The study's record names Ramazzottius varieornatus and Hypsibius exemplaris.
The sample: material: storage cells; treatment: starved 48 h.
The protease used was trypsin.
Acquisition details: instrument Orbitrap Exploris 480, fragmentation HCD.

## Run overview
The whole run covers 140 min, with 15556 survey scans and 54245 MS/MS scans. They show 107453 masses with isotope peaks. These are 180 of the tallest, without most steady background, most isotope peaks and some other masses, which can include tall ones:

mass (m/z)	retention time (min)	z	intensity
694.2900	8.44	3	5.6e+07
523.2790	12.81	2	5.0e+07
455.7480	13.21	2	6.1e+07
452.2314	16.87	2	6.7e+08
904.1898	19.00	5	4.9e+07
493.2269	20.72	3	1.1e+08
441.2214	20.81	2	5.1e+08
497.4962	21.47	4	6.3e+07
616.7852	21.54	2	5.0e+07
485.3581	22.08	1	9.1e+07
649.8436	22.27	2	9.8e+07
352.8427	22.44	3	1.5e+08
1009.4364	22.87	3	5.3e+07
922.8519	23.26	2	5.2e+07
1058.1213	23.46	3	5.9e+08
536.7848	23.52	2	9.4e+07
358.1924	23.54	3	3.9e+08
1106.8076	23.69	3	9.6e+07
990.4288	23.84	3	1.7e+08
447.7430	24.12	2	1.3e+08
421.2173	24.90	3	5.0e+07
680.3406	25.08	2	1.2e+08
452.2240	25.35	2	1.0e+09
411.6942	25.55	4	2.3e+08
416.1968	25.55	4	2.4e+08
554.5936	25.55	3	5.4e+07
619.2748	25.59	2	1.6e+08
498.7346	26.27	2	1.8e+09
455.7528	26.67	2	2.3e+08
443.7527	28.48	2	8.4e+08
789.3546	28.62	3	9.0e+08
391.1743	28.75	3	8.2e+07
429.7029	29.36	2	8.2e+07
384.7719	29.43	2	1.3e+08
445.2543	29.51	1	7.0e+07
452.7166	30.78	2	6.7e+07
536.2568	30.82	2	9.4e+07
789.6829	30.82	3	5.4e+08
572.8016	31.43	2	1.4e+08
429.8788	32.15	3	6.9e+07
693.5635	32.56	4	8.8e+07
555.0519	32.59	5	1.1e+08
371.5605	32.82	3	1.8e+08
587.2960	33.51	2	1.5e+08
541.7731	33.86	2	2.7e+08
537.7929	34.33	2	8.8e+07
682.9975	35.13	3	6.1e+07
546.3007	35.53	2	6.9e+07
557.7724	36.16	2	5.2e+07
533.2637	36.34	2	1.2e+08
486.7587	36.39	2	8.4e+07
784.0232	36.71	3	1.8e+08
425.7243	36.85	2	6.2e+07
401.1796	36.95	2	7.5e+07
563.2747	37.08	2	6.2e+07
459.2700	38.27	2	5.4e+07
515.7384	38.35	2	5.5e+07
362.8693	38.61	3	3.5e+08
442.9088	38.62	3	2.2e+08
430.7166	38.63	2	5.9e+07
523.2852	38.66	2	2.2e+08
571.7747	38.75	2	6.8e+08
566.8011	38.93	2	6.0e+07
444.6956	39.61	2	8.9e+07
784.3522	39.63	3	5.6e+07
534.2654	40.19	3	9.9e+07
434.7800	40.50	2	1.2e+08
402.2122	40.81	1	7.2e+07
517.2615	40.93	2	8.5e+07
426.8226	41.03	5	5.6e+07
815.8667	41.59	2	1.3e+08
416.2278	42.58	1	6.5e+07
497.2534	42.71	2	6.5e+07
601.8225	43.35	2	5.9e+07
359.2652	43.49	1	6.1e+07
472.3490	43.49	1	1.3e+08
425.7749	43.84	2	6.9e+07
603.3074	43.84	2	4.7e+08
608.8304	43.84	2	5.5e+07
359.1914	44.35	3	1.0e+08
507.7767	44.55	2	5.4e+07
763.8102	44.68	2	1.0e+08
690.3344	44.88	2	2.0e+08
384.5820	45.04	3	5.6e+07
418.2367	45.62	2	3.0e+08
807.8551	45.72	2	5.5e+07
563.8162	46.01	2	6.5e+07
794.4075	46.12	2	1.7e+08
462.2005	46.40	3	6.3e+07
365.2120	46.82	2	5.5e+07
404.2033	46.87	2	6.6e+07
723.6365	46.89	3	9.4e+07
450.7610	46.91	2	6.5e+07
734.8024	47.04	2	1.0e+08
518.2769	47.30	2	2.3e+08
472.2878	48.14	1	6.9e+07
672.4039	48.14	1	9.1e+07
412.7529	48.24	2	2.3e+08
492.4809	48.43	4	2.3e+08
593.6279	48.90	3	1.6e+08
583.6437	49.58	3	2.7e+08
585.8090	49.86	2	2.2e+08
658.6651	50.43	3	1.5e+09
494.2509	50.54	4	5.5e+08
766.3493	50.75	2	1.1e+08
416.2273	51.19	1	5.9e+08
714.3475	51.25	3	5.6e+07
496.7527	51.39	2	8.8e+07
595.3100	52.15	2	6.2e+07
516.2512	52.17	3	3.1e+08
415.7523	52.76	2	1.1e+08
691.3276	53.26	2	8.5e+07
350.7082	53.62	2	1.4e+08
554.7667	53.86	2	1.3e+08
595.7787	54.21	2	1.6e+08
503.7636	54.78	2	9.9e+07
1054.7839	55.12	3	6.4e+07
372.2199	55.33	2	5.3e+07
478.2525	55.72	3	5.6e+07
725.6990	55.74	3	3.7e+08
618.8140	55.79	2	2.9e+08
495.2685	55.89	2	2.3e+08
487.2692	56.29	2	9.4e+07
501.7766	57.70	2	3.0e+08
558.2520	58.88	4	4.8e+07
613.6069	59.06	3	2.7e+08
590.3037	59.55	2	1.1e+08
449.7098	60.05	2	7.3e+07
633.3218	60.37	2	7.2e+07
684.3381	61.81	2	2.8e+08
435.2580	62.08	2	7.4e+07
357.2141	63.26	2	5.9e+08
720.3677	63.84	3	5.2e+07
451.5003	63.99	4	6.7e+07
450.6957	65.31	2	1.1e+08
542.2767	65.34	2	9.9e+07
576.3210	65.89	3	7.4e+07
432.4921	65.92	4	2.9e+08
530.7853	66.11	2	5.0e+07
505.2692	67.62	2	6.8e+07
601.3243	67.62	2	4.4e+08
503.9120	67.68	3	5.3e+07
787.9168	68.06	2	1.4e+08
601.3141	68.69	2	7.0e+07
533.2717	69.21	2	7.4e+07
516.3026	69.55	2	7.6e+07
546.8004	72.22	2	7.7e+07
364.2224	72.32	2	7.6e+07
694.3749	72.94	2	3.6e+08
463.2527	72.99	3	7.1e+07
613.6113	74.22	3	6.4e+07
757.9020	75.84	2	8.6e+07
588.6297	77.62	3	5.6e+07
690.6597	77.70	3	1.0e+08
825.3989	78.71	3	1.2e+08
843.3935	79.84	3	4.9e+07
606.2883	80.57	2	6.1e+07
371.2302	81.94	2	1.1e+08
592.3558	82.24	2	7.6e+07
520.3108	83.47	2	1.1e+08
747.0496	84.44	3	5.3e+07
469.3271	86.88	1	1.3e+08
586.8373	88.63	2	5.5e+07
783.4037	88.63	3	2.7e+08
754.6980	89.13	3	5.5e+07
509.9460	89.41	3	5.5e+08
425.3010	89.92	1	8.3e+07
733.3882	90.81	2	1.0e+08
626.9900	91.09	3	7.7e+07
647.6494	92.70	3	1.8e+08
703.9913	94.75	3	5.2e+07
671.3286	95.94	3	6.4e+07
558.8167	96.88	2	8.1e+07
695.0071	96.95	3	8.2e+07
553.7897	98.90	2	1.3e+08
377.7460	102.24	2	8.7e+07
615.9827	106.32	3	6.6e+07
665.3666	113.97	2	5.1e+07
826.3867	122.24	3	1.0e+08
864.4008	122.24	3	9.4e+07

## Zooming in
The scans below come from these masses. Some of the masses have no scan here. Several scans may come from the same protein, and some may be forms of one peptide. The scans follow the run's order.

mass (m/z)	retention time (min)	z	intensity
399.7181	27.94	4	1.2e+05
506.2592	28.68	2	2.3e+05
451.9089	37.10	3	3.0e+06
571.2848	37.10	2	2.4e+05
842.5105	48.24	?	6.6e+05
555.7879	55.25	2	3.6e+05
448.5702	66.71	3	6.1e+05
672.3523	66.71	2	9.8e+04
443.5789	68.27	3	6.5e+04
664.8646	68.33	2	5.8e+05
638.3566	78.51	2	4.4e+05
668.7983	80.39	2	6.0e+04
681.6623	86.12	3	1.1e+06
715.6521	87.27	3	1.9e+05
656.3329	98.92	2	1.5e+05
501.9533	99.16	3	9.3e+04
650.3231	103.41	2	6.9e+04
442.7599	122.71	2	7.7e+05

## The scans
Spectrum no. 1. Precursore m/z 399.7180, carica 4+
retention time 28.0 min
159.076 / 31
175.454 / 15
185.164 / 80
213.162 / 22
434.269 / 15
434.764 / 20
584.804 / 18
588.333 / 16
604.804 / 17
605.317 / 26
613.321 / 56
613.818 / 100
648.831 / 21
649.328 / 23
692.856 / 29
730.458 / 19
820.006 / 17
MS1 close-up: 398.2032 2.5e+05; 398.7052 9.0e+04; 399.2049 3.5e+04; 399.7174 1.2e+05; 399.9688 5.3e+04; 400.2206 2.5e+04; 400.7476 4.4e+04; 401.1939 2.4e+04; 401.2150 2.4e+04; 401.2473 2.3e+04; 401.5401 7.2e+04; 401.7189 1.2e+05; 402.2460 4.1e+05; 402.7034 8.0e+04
Fragment assignments:
730.458	y6
434.269	y7^2+ +H
584.804	y10^2+ +GED
613.321	y11^2+ +G
648.831	y12^2+ +A
213.162	b2 +IV
604.804	y11-17^2+
185.164	a2
159.076	int(SA)
649.328	y12^2+ M+1
Proposed peptides: {"IVSAGGEDHTVLRNK": "fairly confident, 90%"}

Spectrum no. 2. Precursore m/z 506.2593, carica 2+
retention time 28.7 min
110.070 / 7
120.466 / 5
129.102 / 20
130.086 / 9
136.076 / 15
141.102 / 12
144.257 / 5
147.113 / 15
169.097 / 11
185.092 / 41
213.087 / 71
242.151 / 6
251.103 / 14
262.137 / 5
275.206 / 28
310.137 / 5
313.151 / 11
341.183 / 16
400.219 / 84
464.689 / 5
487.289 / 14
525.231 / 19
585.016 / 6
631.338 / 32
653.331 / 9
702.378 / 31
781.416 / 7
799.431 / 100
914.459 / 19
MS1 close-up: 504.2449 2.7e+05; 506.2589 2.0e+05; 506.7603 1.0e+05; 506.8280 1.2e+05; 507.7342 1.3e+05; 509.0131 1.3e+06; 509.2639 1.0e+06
Fragment assignments:
147.113	y1 +K
275.206	y2 +K
487.289	y4 +PD
631.338	y6 +GS
702.378	y7 +A
799.431	y8 +P
400.219	y8^2+
914.459	y9 +D
213.087	b2 +PD
310.137	b3 +P
525.231	b6 +AGS
129.102	y1-18
130.086	y1-17
781.416	y8-18
185.092	a2
141.102	int(PA-28)
169.097	int(PA)
313.151	int(PAGS)
341.183	int(PDK)
Proposed peptides: {"PDPAGSPDKK": "confident, 99%"}

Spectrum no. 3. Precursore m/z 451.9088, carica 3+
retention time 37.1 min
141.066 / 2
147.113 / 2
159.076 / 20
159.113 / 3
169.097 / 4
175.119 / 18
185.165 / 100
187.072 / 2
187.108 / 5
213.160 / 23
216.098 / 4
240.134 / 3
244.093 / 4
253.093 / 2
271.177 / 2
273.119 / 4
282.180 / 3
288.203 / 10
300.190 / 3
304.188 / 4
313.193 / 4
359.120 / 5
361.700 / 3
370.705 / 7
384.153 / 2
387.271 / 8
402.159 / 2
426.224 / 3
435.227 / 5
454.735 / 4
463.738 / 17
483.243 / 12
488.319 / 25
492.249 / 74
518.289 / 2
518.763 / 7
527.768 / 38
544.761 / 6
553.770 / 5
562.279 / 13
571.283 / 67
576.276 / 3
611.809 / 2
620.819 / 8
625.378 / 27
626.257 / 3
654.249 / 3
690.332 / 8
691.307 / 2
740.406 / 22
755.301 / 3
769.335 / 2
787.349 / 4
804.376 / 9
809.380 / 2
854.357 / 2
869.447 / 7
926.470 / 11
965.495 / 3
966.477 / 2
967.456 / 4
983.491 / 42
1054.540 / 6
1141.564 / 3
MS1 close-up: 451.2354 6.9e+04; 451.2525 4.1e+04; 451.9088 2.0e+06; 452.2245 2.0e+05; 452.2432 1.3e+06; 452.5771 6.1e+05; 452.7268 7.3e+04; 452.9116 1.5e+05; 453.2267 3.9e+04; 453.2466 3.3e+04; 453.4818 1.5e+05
Relative to scan 1, this peptide measures about 242.14 Da lighter. Shared peaks include scan 1's b2. Moved by the same mass, divided by the ion's charge: scan 1's y6 to 488.319 (y4 here), y7^2+ to 313.193 (y5^2+ here), y10^2+ to 463.738 (y8^2+ here), y11^2+ to 492.249 (y9^2+ here), y12^2+ to 527.768 (y10^2+ here).
Fragment assignments:
175.119	y1 +R
288.203	y2 +L
387.271	y3 +V
488.319	y4 +T
625.378	y5 +H
313.193	y5^2+
740.406	y6 +D
370.705	y6^2+
869.447	y7 +E
435.227	y7^2+
926.470	y8 +G
463.738	y8^2+
983.491	y9 +G
492.249	y9^2+
527.768	y10^2+ +A
1141.564	y11 +S
571.283	y11^2+
620.819	y12^2+ +V
213.160	b2 +IV
300.190	b3 +S
967.456	b10
271.177	y2-17
304.188	y5-18^2+
361.700	y6-18^2+
426.224	y7-18^2+
454.735	y8-18^2+
483.243	y9-18^2+
518.763	y10-18^2+
562.279	y11-18^2+
611.809	y12-18^2+
282.180	b3-18
185.165	a2
141.066	int(SA-18)
159.076	int(SA)
159.113	int(VS-28)
169.097	int(VS-18)
187.072	int(GE)
187.108	int(VS)
216.098	int(SAG)
244.093	int(GGE)
253.093	int(DH)
273.119	int(SAGG)
359.120	int(GGED)
Proposed peptides: {"IVSAGGEDHTVLR": "confident, 99%"}

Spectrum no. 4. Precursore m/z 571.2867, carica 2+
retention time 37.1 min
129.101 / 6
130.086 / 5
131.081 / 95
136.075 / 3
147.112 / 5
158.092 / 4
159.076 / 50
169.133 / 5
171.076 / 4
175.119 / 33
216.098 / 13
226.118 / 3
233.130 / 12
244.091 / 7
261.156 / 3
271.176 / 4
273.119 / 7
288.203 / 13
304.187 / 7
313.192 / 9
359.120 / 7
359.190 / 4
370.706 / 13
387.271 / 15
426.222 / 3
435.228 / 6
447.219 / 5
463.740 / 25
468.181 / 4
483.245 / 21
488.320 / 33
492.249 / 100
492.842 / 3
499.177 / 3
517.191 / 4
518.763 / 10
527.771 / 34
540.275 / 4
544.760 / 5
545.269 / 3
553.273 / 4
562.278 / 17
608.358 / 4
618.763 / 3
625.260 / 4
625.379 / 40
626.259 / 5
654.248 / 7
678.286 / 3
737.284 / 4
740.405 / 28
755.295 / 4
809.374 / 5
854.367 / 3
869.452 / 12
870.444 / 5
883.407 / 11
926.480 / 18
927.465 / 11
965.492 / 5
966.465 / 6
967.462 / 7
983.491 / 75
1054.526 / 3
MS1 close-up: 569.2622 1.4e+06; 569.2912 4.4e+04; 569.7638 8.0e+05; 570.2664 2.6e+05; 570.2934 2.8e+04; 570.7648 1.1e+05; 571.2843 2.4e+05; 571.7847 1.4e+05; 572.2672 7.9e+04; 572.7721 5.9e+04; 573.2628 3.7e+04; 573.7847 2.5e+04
Relative to scan 3, this peptide measures about 212.15 Da lighter. The two peak together, so the shorter may have broken off the longer in the ion source. Recurring here: scan 3's y6, y6^2+, y7, y7^2+, y8^2+, y9, y9^2+ and y10^2+. Shifted by that mass: scan 3's b10 to 755.295 (b8 here).
Fragment assignments:
175.119	y1 +R
288.203	y2 +L
387.271	y3 +V
488.320	y4 +T
625.379	y5 +H
313.192	y5^2+
740.405	y6 +D
370.706	y6^2+
869.452	y7 +E
435.228	y7^2+
463.740	y8^2+ +G
983.491	y9 +G
492.249	y9^2+
1054.526	y10 +A
527.771	y10^2+
159.076	b2 +SA
216.098	b3 +G
273.119	b4 +G
517.191	b6 +ED
654.248	b7 +H
755.295	b8 +T
854.367	b9 +V
158.092	y1-17
271.176	y2-17
608.358	y5-17
304.187	y5-18^2+
426.222	y7-18^2+
966.465	y9-17
483.245	y9-18^2+
518.763	y10-18^2+
499.177	b6-18
737.284	b8-18
131.081	a2
562.278	prec-18^2+
244.091	int(GGE)
359.120	int(GGED)
967.462	y9-17 M+1
Proposed peptides: {"SAGGEDHTVLR": "fairly confident, 90%"}

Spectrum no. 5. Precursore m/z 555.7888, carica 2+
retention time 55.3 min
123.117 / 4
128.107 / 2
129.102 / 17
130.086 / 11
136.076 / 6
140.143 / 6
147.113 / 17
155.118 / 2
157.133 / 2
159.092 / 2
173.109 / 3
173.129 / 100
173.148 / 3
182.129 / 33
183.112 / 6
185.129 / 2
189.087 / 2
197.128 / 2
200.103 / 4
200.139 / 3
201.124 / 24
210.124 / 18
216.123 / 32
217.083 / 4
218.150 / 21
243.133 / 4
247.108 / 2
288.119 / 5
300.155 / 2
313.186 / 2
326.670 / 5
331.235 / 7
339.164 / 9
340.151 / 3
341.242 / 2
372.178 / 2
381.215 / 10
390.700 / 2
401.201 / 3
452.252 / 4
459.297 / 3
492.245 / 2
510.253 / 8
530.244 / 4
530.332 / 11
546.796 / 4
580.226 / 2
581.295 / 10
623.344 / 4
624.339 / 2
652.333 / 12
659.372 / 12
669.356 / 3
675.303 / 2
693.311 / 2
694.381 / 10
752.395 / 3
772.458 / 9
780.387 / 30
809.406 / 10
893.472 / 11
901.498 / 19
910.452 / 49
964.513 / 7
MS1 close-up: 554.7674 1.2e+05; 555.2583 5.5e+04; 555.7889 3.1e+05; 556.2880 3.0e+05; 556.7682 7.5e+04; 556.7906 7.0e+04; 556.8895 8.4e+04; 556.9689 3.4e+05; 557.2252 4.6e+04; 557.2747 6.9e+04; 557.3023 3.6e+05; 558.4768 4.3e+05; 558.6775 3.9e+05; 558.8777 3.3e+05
Fragment assignments:
147.113	y1 +K
218.150	y2 +A
381.215	y3 +Y
510.253	y4 +E
623.344	y5 +I
694.381	y6 +A
809.406	y7 +D
910.452	y8 +T
201.124	b2 +TV
129.102	y1-18
130.086	y1-17
200.139	y2-18
492.245	y4-18
183.112	b2-18
173.129	a2
157.133	int(AI-28)
185.129	int(AI)
189.087	int(TD-28)
217.083	int(TD)
243.133	int(IE)
288.119	int(TDA)
300.155	int(DAI)
401.201	int(TDAI)
136.076	imm(Y)
Proposed peptides: {"TVTDAIEYAK": "confident, 99%"}

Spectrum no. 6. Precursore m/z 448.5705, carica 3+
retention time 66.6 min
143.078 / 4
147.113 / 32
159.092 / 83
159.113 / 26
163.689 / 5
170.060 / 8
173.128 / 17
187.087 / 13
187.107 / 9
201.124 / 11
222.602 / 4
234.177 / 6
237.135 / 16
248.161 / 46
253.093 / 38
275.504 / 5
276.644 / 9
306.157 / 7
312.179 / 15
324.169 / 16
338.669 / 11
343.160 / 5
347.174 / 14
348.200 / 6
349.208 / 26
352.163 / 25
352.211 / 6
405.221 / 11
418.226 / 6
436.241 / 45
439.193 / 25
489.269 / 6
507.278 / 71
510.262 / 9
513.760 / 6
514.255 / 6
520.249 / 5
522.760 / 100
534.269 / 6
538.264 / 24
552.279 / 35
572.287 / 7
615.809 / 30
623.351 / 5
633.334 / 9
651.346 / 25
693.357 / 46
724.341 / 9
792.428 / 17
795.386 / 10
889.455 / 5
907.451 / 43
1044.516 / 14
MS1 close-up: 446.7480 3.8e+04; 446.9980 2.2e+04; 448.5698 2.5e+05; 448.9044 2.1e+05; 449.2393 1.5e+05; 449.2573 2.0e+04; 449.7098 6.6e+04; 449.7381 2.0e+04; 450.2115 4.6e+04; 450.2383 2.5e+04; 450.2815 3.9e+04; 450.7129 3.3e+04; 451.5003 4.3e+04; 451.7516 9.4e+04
Fragment assignments:
147.113	y1 +K
248.161	y2 +T
349.208	y3 +T
436.241	y4 +S
507.278	y5 +A
693.357	y6 +W
792.428	y7 +V
907.451	y8 +D
1044.516	y9 +H
522.760	y9^2+
615.809	y11^2+ +SV
201.124	b2 +LS
552.279	b5 +VHD
276.644	b5^2+
651.346	b6 +V
418.226	y4-18
489.269	y5-18
338.669	y6-17^2+
534.269	b5-18
633.334	b6-18
173.128	a2
623.351	a6
159.113	int(SV-28)
187.107	int(SV)
237.135	int(VH)
253.093	int(HD)
306.157	int(SVH-18)
324.169	int(SVH)
352.163	int(VHD)
439.193	int(SVHD)
159.092	imm(W)
Proposed peptides: {"LSVHDVWASTTK": "confident, 99%"}

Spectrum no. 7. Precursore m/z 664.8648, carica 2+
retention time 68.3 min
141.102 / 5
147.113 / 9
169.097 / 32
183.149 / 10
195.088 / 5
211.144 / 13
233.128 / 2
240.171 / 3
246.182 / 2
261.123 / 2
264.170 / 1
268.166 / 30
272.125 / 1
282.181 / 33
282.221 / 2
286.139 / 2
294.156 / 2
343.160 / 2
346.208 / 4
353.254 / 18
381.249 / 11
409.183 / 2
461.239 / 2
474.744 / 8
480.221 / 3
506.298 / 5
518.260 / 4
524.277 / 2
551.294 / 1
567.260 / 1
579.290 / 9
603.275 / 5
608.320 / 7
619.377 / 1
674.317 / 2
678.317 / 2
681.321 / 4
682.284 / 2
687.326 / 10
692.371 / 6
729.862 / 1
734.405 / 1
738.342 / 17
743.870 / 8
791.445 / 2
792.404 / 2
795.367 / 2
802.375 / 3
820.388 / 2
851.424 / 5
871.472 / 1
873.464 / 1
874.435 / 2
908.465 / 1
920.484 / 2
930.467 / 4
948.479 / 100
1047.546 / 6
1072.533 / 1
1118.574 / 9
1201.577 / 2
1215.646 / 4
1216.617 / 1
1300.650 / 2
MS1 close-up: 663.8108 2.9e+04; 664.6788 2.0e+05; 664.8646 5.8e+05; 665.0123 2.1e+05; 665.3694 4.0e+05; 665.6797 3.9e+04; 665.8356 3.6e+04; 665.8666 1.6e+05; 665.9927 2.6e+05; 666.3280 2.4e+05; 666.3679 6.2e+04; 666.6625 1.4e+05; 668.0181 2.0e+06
Fragment assignments:
147.113	y1 +K
346.208	y3 +AQ
461.239	y4 +D
518.260	y5 +G
681.321	y6 +Y
738.342	y7 +G
851.424	y8 +I
948.479	y9 +P
474.744	y9^2+
1047.546	y10 +V
524.277	y10^2+
1118.574	y11 +A
1215.646	y12 +P
608.320	y12^2+
211.144	b2 +IP
282.181	b3 +A
381.249	b4 +V
930.467	y9-18
264.170	b3-18
183.149	a2
353.254	a4
141.102	int(PA-28)
169.097	int(PA)
268.166	int(PAV)
603.275	int(PIGYGD)
Proposed peptides: {"IPAVPIGYGDAQK": "confident, 99%"}
Apparently also in the isolation window: HGVDAVIVENSHDIPYVK (3+, m/z 664.68): b2 195.088, y2 246.182, b3 294.156, b4 409.183, b5 480.221, y4 506.298, b6 579.290, y5 619.377, b7 692.371, y6 734.405, b8 791.445, y7 871.472, b9 920.484, y10 1201.577, y11 1300.650

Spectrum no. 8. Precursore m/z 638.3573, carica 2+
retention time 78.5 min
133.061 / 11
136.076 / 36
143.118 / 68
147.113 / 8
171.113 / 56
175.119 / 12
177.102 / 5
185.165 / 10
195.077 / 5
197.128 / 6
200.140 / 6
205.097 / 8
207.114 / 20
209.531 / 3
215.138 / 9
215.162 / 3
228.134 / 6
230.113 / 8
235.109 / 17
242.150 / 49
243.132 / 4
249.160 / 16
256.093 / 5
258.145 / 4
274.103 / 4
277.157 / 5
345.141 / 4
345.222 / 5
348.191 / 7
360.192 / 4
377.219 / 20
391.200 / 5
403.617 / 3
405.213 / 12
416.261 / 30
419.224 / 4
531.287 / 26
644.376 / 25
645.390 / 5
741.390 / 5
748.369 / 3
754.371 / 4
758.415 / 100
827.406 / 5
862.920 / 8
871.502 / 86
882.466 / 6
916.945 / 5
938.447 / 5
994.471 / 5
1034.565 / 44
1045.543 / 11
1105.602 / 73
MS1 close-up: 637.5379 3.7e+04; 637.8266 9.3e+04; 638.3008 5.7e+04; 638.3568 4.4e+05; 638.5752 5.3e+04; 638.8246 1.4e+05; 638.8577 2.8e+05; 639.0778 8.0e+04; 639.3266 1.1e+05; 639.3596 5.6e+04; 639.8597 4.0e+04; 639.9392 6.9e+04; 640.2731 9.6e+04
Fragment assignments:
175.119	y1 +R
345.222	y3 +AV
416.261	y4 +A
531.287	y5 +D
644.376	y6 +I
758.415	y7 +N
871.502	y8 +I
1034.565	y9 +Y
1105.602	y10 +A
171.113	b2 +AV
242.150	b3 +A
405.213	b4 +Y
741.390	y7-17
143.118	a2
377.219	a4
200.140	int(IN-28)
207.114	int(AY-28)
228.134	int(IN)
235.109	int(AY)
249.160	int(YI-28)
277.157	int(YI)
348.191	int(AYI)
391.200	int(YIN)
136.076	imm(Y)
Proposed peptides: {"AVAYINIDAAVR": "confident, 99%"}

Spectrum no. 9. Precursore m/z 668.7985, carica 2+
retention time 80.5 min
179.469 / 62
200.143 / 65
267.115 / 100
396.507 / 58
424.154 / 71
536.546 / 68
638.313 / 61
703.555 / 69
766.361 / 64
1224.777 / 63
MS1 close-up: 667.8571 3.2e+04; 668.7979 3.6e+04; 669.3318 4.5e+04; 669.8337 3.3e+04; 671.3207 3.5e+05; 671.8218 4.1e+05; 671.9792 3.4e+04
Fragment assignments:
638.313	y6
766.361	y7 +Q
424.154	b3 +M[Oxidation]FE
267.115	a2
Proposed peptides: {"M[Oxidation]FEFQADSFAK": "leaning, 65%"}

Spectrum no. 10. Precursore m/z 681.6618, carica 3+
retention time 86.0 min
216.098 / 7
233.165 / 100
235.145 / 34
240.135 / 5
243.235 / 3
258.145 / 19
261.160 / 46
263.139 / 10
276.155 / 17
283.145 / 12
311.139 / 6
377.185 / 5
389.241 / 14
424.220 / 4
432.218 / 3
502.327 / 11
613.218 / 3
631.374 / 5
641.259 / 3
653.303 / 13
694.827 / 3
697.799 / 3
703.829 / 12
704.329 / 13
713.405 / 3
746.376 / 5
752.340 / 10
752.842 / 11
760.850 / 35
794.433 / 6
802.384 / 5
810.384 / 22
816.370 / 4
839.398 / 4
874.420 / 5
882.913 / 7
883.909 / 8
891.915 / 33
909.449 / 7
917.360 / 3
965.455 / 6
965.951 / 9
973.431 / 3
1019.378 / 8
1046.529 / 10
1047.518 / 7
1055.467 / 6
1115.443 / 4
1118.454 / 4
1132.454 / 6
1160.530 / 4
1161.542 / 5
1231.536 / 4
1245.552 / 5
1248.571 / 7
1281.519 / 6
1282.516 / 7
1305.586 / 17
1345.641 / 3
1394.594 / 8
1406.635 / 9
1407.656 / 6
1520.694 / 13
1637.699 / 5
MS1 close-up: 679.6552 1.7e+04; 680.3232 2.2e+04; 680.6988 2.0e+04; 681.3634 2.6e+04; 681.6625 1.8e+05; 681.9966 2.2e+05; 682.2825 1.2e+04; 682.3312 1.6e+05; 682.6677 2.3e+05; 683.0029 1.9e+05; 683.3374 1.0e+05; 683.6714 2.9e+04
Fragment assignments:
276.155	y2 +EK
389.241	y3 +L
502.327	y4 +L
631.374	y5 +E
794.433	y6 +Y
909.449	y7 +D
1046.529	y8 +H
1161.542	y9 +D
1248.571	y10 +S
1305.586	y11 +G
653.303	y11^2+
1406.635	y12 +T
703.829	y12^2+
1520.694	y13 +N
760.850	y13^2+
810.384	y14^2+ +V
891.915	y15^2+ +Y
965.455	y16^2+ +F
261.160	b2 +LF
424.220	b3 +Y
258.145	y2-18
694.827	y12-18^2+
752.340	y13-17^2+
882.913	y15-18^2+
1231.536	b11-18
1394.594	b12-18
697.799	b12-18^2+
1637.699	b14-17
233.165	a2
216.098	int(NT)
235.145	int(YV-28)
263.139	int(YV)
283.145	int(FY-28)
311.139	int(FY)
377.185	int(YVN)
704.329	y12^2+ M+1
752.842	y13-17^2+ M+1
965.951	y16^2+ M+1
Proposed peptides: {"LFYVNTGSDHDYELLEK": "confident, 99%"}

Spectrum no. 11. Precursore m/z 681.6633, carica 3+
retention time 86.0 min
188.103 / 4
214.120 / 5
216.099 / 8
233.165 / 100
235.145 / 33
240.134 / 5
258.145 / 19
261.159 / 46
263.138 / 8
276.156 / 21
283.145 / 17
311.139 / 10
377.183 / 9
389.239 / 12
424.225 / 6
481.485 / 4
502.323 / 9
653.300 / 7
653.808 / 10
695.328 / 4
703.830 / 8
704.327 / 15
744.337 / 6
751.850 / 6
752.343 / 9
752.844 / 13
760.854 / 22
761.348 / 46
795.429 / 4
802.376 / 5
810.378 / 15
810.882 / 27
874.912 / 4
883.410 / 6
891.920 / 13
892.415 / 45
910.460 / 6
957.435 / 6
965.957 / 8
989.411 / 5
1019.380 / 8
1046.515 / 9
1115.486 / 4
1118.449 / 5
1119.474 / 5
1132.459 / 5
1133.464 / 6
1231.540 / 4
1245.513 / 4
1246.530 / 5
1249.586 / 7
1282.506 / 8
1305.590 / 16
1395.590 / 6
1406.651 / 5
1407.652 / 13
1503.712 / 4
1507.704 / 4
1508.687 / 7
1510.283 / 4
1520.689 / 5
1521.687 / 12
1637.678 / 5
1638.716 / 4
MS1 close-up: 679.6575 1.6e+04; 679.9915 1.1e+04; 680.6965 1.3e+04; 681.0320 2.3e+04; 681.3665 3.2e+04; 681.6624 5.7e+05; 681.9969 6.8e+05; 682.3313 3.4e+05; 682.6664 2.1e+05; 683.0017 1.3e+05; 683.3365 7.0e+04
The same precursor as scan 10 and at about the same time. The peaks in common include that scan's y11, y11^2+, y12, y12^2+, y13, y13^2+, y14^2+ and y15^2+.
Fragment assignments:
276.156	y2 +EK
389.239	y3 +L
502.323	y4 +L
1046.515	y8
1305.590	y11 +GSD
653.300	y11^2+
1406.651	y12 +T
703.830	y12^2+
1520.689	y13 +N
760.854	y13^2+
810.378	y14^2+ +V
891.920	y15^2+ +Y
261.159	b2 +LF
424.225	b3 +Y
258.145	y2-18
892.415	y7-17
751.850	y13-18^2+
752.343	y13-17^2+
883.410	y15-17^2+
1231.540	b11-18
1395.590	b12-17
233.165	a2
188.103	int(NT-28)
214.120	int(VN)
216.099	int(NT)
235.145	int(YV-28)
263.138	int(YV)
283.145	int(FY-28)
311.139	int(FY)
377.183	int(YVN)
752.844	y13-17^2+ M+1
810.882	y14^2+ M+1
Proposed peptides: {"LFYVNTGSDHDYELLEK": "confident, 99%"}

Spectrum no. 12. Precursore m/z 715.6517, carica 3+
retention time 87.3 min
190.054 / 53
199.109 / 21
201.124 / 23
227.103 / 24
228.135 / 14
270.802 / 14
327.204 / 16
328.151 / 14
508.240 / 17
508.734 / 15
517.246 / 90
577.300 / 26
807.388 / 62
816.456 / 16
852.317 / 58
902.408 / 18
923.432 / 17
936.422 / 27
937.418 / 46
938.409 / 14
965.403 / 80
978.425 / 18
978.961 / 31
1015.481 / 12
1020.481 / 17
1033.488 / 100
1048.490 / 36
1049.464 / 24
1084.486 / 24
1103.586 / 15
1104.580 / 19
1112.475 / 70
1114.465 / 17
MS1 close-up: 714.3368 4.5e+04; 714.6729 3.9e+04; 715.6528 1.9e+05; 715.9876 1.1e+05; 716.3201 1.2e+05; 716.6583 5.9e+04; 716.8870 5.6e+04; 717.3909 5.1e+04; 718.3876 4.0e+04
Fragment assignments:
577.300	y5
807.388	y7 +TE
936.422	y8 +E
1033.488	y9 +P
517.246	y9^2+
190.054	b1 +[Acetyl]-M[Oxidation]
852.317	b6
965.403	b7 +L
1112.475	b8 +F
1015.481	y9-18
508.240	y9-18^2+
508.734	y9-17^2+
937.418	a7
1084.486	a8
199.109	int(PE-28)
227.103	int(PE)
328.151	int(PET)
Proposed peptides: {"[Acetyl]-M[Oxidation]EDDRFLFPETESQSQK": "fairly confident, 90%"}

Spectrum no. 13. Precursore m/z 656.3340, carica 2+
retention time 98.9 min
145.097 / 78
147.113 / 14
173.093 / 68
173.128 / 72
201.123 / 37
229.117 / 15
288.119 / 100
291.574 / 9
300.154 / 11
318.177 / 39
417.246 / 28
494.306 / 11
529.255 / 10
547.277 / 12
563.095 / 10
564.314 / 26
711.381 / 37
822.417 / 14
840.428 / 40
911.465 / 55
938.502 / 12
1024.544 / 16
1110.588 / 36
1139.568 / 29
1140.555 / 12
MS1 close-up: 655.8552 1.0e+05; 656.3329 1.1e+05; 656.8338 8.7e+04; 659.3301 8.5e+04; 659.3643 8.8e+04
Fragment assignments:
147.113	y1 +K
318.177	y3 +NG
417.246	y4 +V
564.314	y5 +F
711.381	y6 +F
840.428	y7 +E
911.465	y8 +A
1024.544	y9 +L
1139.568	y10 +D
173.093	b2 +TA
288.119	b3 +D
822.417	y7-18
145.097	a2
201.123	int(DL-28)
229.117	int(DL)
300.154	int(ADL)
Proposed peptides: {"TADLAEFFVNGK": "confident, 99%"}

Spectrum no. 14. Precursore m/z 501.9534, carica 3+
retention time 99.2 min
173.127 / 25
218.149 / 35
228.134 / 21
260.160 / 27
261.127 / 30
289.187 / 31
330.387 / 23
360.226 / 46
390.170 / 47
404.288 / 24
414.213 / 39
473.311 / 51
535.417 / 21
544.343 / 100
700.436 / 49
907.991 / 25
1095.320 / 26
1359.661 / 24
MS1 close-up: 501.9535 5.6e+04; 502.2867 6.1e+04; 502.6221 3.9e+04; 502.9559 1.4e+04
Fragment assignments:
218.149	y2 +AK
289.187	y3 +A
360.226	y4 +A
473.311	y5 +I
544.343	y6 +A
700.436	y8 +GV
261.127	b2 +M[Oxidation]L
390.170	b3 +E
228.134	int(GVA)
Proposed peptides: {"M[Oxidation]LEITSLGVAIAAAK": "confident, 99%"}

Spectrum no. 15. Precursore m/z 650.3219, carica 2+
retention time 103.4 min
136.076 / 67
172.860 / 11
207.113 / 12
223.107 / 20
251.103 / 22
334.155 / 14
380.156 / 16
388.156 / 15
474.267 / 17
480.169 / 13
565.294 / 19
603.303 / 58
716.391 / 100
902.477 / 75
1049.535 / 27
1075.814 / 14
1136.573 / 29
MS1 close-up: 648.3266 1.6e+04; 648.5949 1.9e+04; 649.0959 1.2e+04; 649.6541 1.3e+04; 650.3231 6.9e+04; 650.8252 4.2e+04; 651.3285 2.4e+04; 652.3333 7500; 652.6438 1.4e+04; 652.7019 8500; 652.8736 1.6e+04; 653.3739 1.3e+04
Fragment assignments:
474.267	y4
603.303	y5 +E
716.391	y6 +L
902.477	y7 +W
1049.535	y8 +F
1136.573	y9 +S
251.103	b2 +YS
380.156	b3-18
223.107	a2
334.155	int(FW)
136.076	imm(Y)
Proposed peptides: {"YSFWLEAVER": "confident, 99%"}

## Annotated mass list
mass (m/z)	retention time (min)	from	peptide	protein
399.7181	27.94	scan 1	IVSAGGEDHTVLRNK	Peptidase M28 domain-containing protein (A0A1D1UDU7)
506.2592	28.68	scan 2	PDPAGSPDKK	Peptidase M28 domain-containing protein (A0A1D1UDU7)
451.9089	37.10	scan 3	IVSAGGEDHTVLR	Peptidase M28 domain-containing protein (A0A1D1UDU7)
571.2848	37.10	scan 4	SAGGEDHTVLR	Peptidase M28 domain-containing protein (A0A1D1UDU7)
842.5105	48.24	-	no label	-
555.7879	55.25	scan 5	TVTDAIEYAK	Probable glycerol kinase (A0A1D1UUT4)
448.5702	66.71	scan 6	LSVHDVWASTTK	Peptidase M28 domain-containing protein (A0A1D1UDU7)
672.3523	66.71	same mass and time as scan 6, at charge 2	LSVHDVWASTTK	Peptidase M28 domain-containing protein (A0A1D1UDU7)
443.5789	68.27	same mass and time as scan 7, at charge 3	IPAVPIGYGDAQK	Peptidase M28 domain-containing protein (A0A1D1UDU7)
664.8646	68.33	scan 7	IPAVPIGYGDAQK	Peptidase M28 domain-containing protein (A0A1D1UDU7)
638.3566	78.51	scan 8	AVAYINIDAAVR	Peptidase M28 domain-containing protein (A0A1D1UDU7)
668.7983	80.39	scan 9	M[Oxidation]FEFQADSFAK (uncertain)	CAAX prenyl protease (A0A1D1VH86), if the peptide is right
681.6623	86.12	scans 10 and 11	LFYVNTGSDHDYELLEK	Peptidase M28 domain-containing protein (A0A1D1UDU7)
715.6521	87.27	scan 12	[Acetyl]-M[Oxidation]EDDRFLFPETESQSQK	CAAX prenyl protease (A0A1D1VH86)
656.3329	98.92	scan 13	TADLAEFFVNGK	Probable glycerol kinase (A0A1D1UUT4)
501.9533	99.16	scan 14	M[Oxidation]LEITSLGVAIAAAK	Probable glycerol kinase (A0A1D1UUT4)
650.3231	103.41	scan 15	YSFWLEAVER	Probable glycerol kinase (A0A1D1UUT4)
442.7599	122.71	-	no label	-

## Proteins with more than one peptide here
- Scans 1, 2, 3, 4, 6, 7, 8, 10 and 11: 8 peptides of Peptidase M28 domain-containing protein (RvY_00736-1, A0A1D1UDU7). These scans cover residues 154-168, 194-210, 315-327, 468-479 and 504-525 of its 580 residues.
- Scans 5, 13, 14 and 15: 4 peptides of Probable glycerol kinase (RvY_03354, A0A1D1UUT4). These scans cover residues 155-166, 517-531, 567-576 and 591-600 of its 653 residues.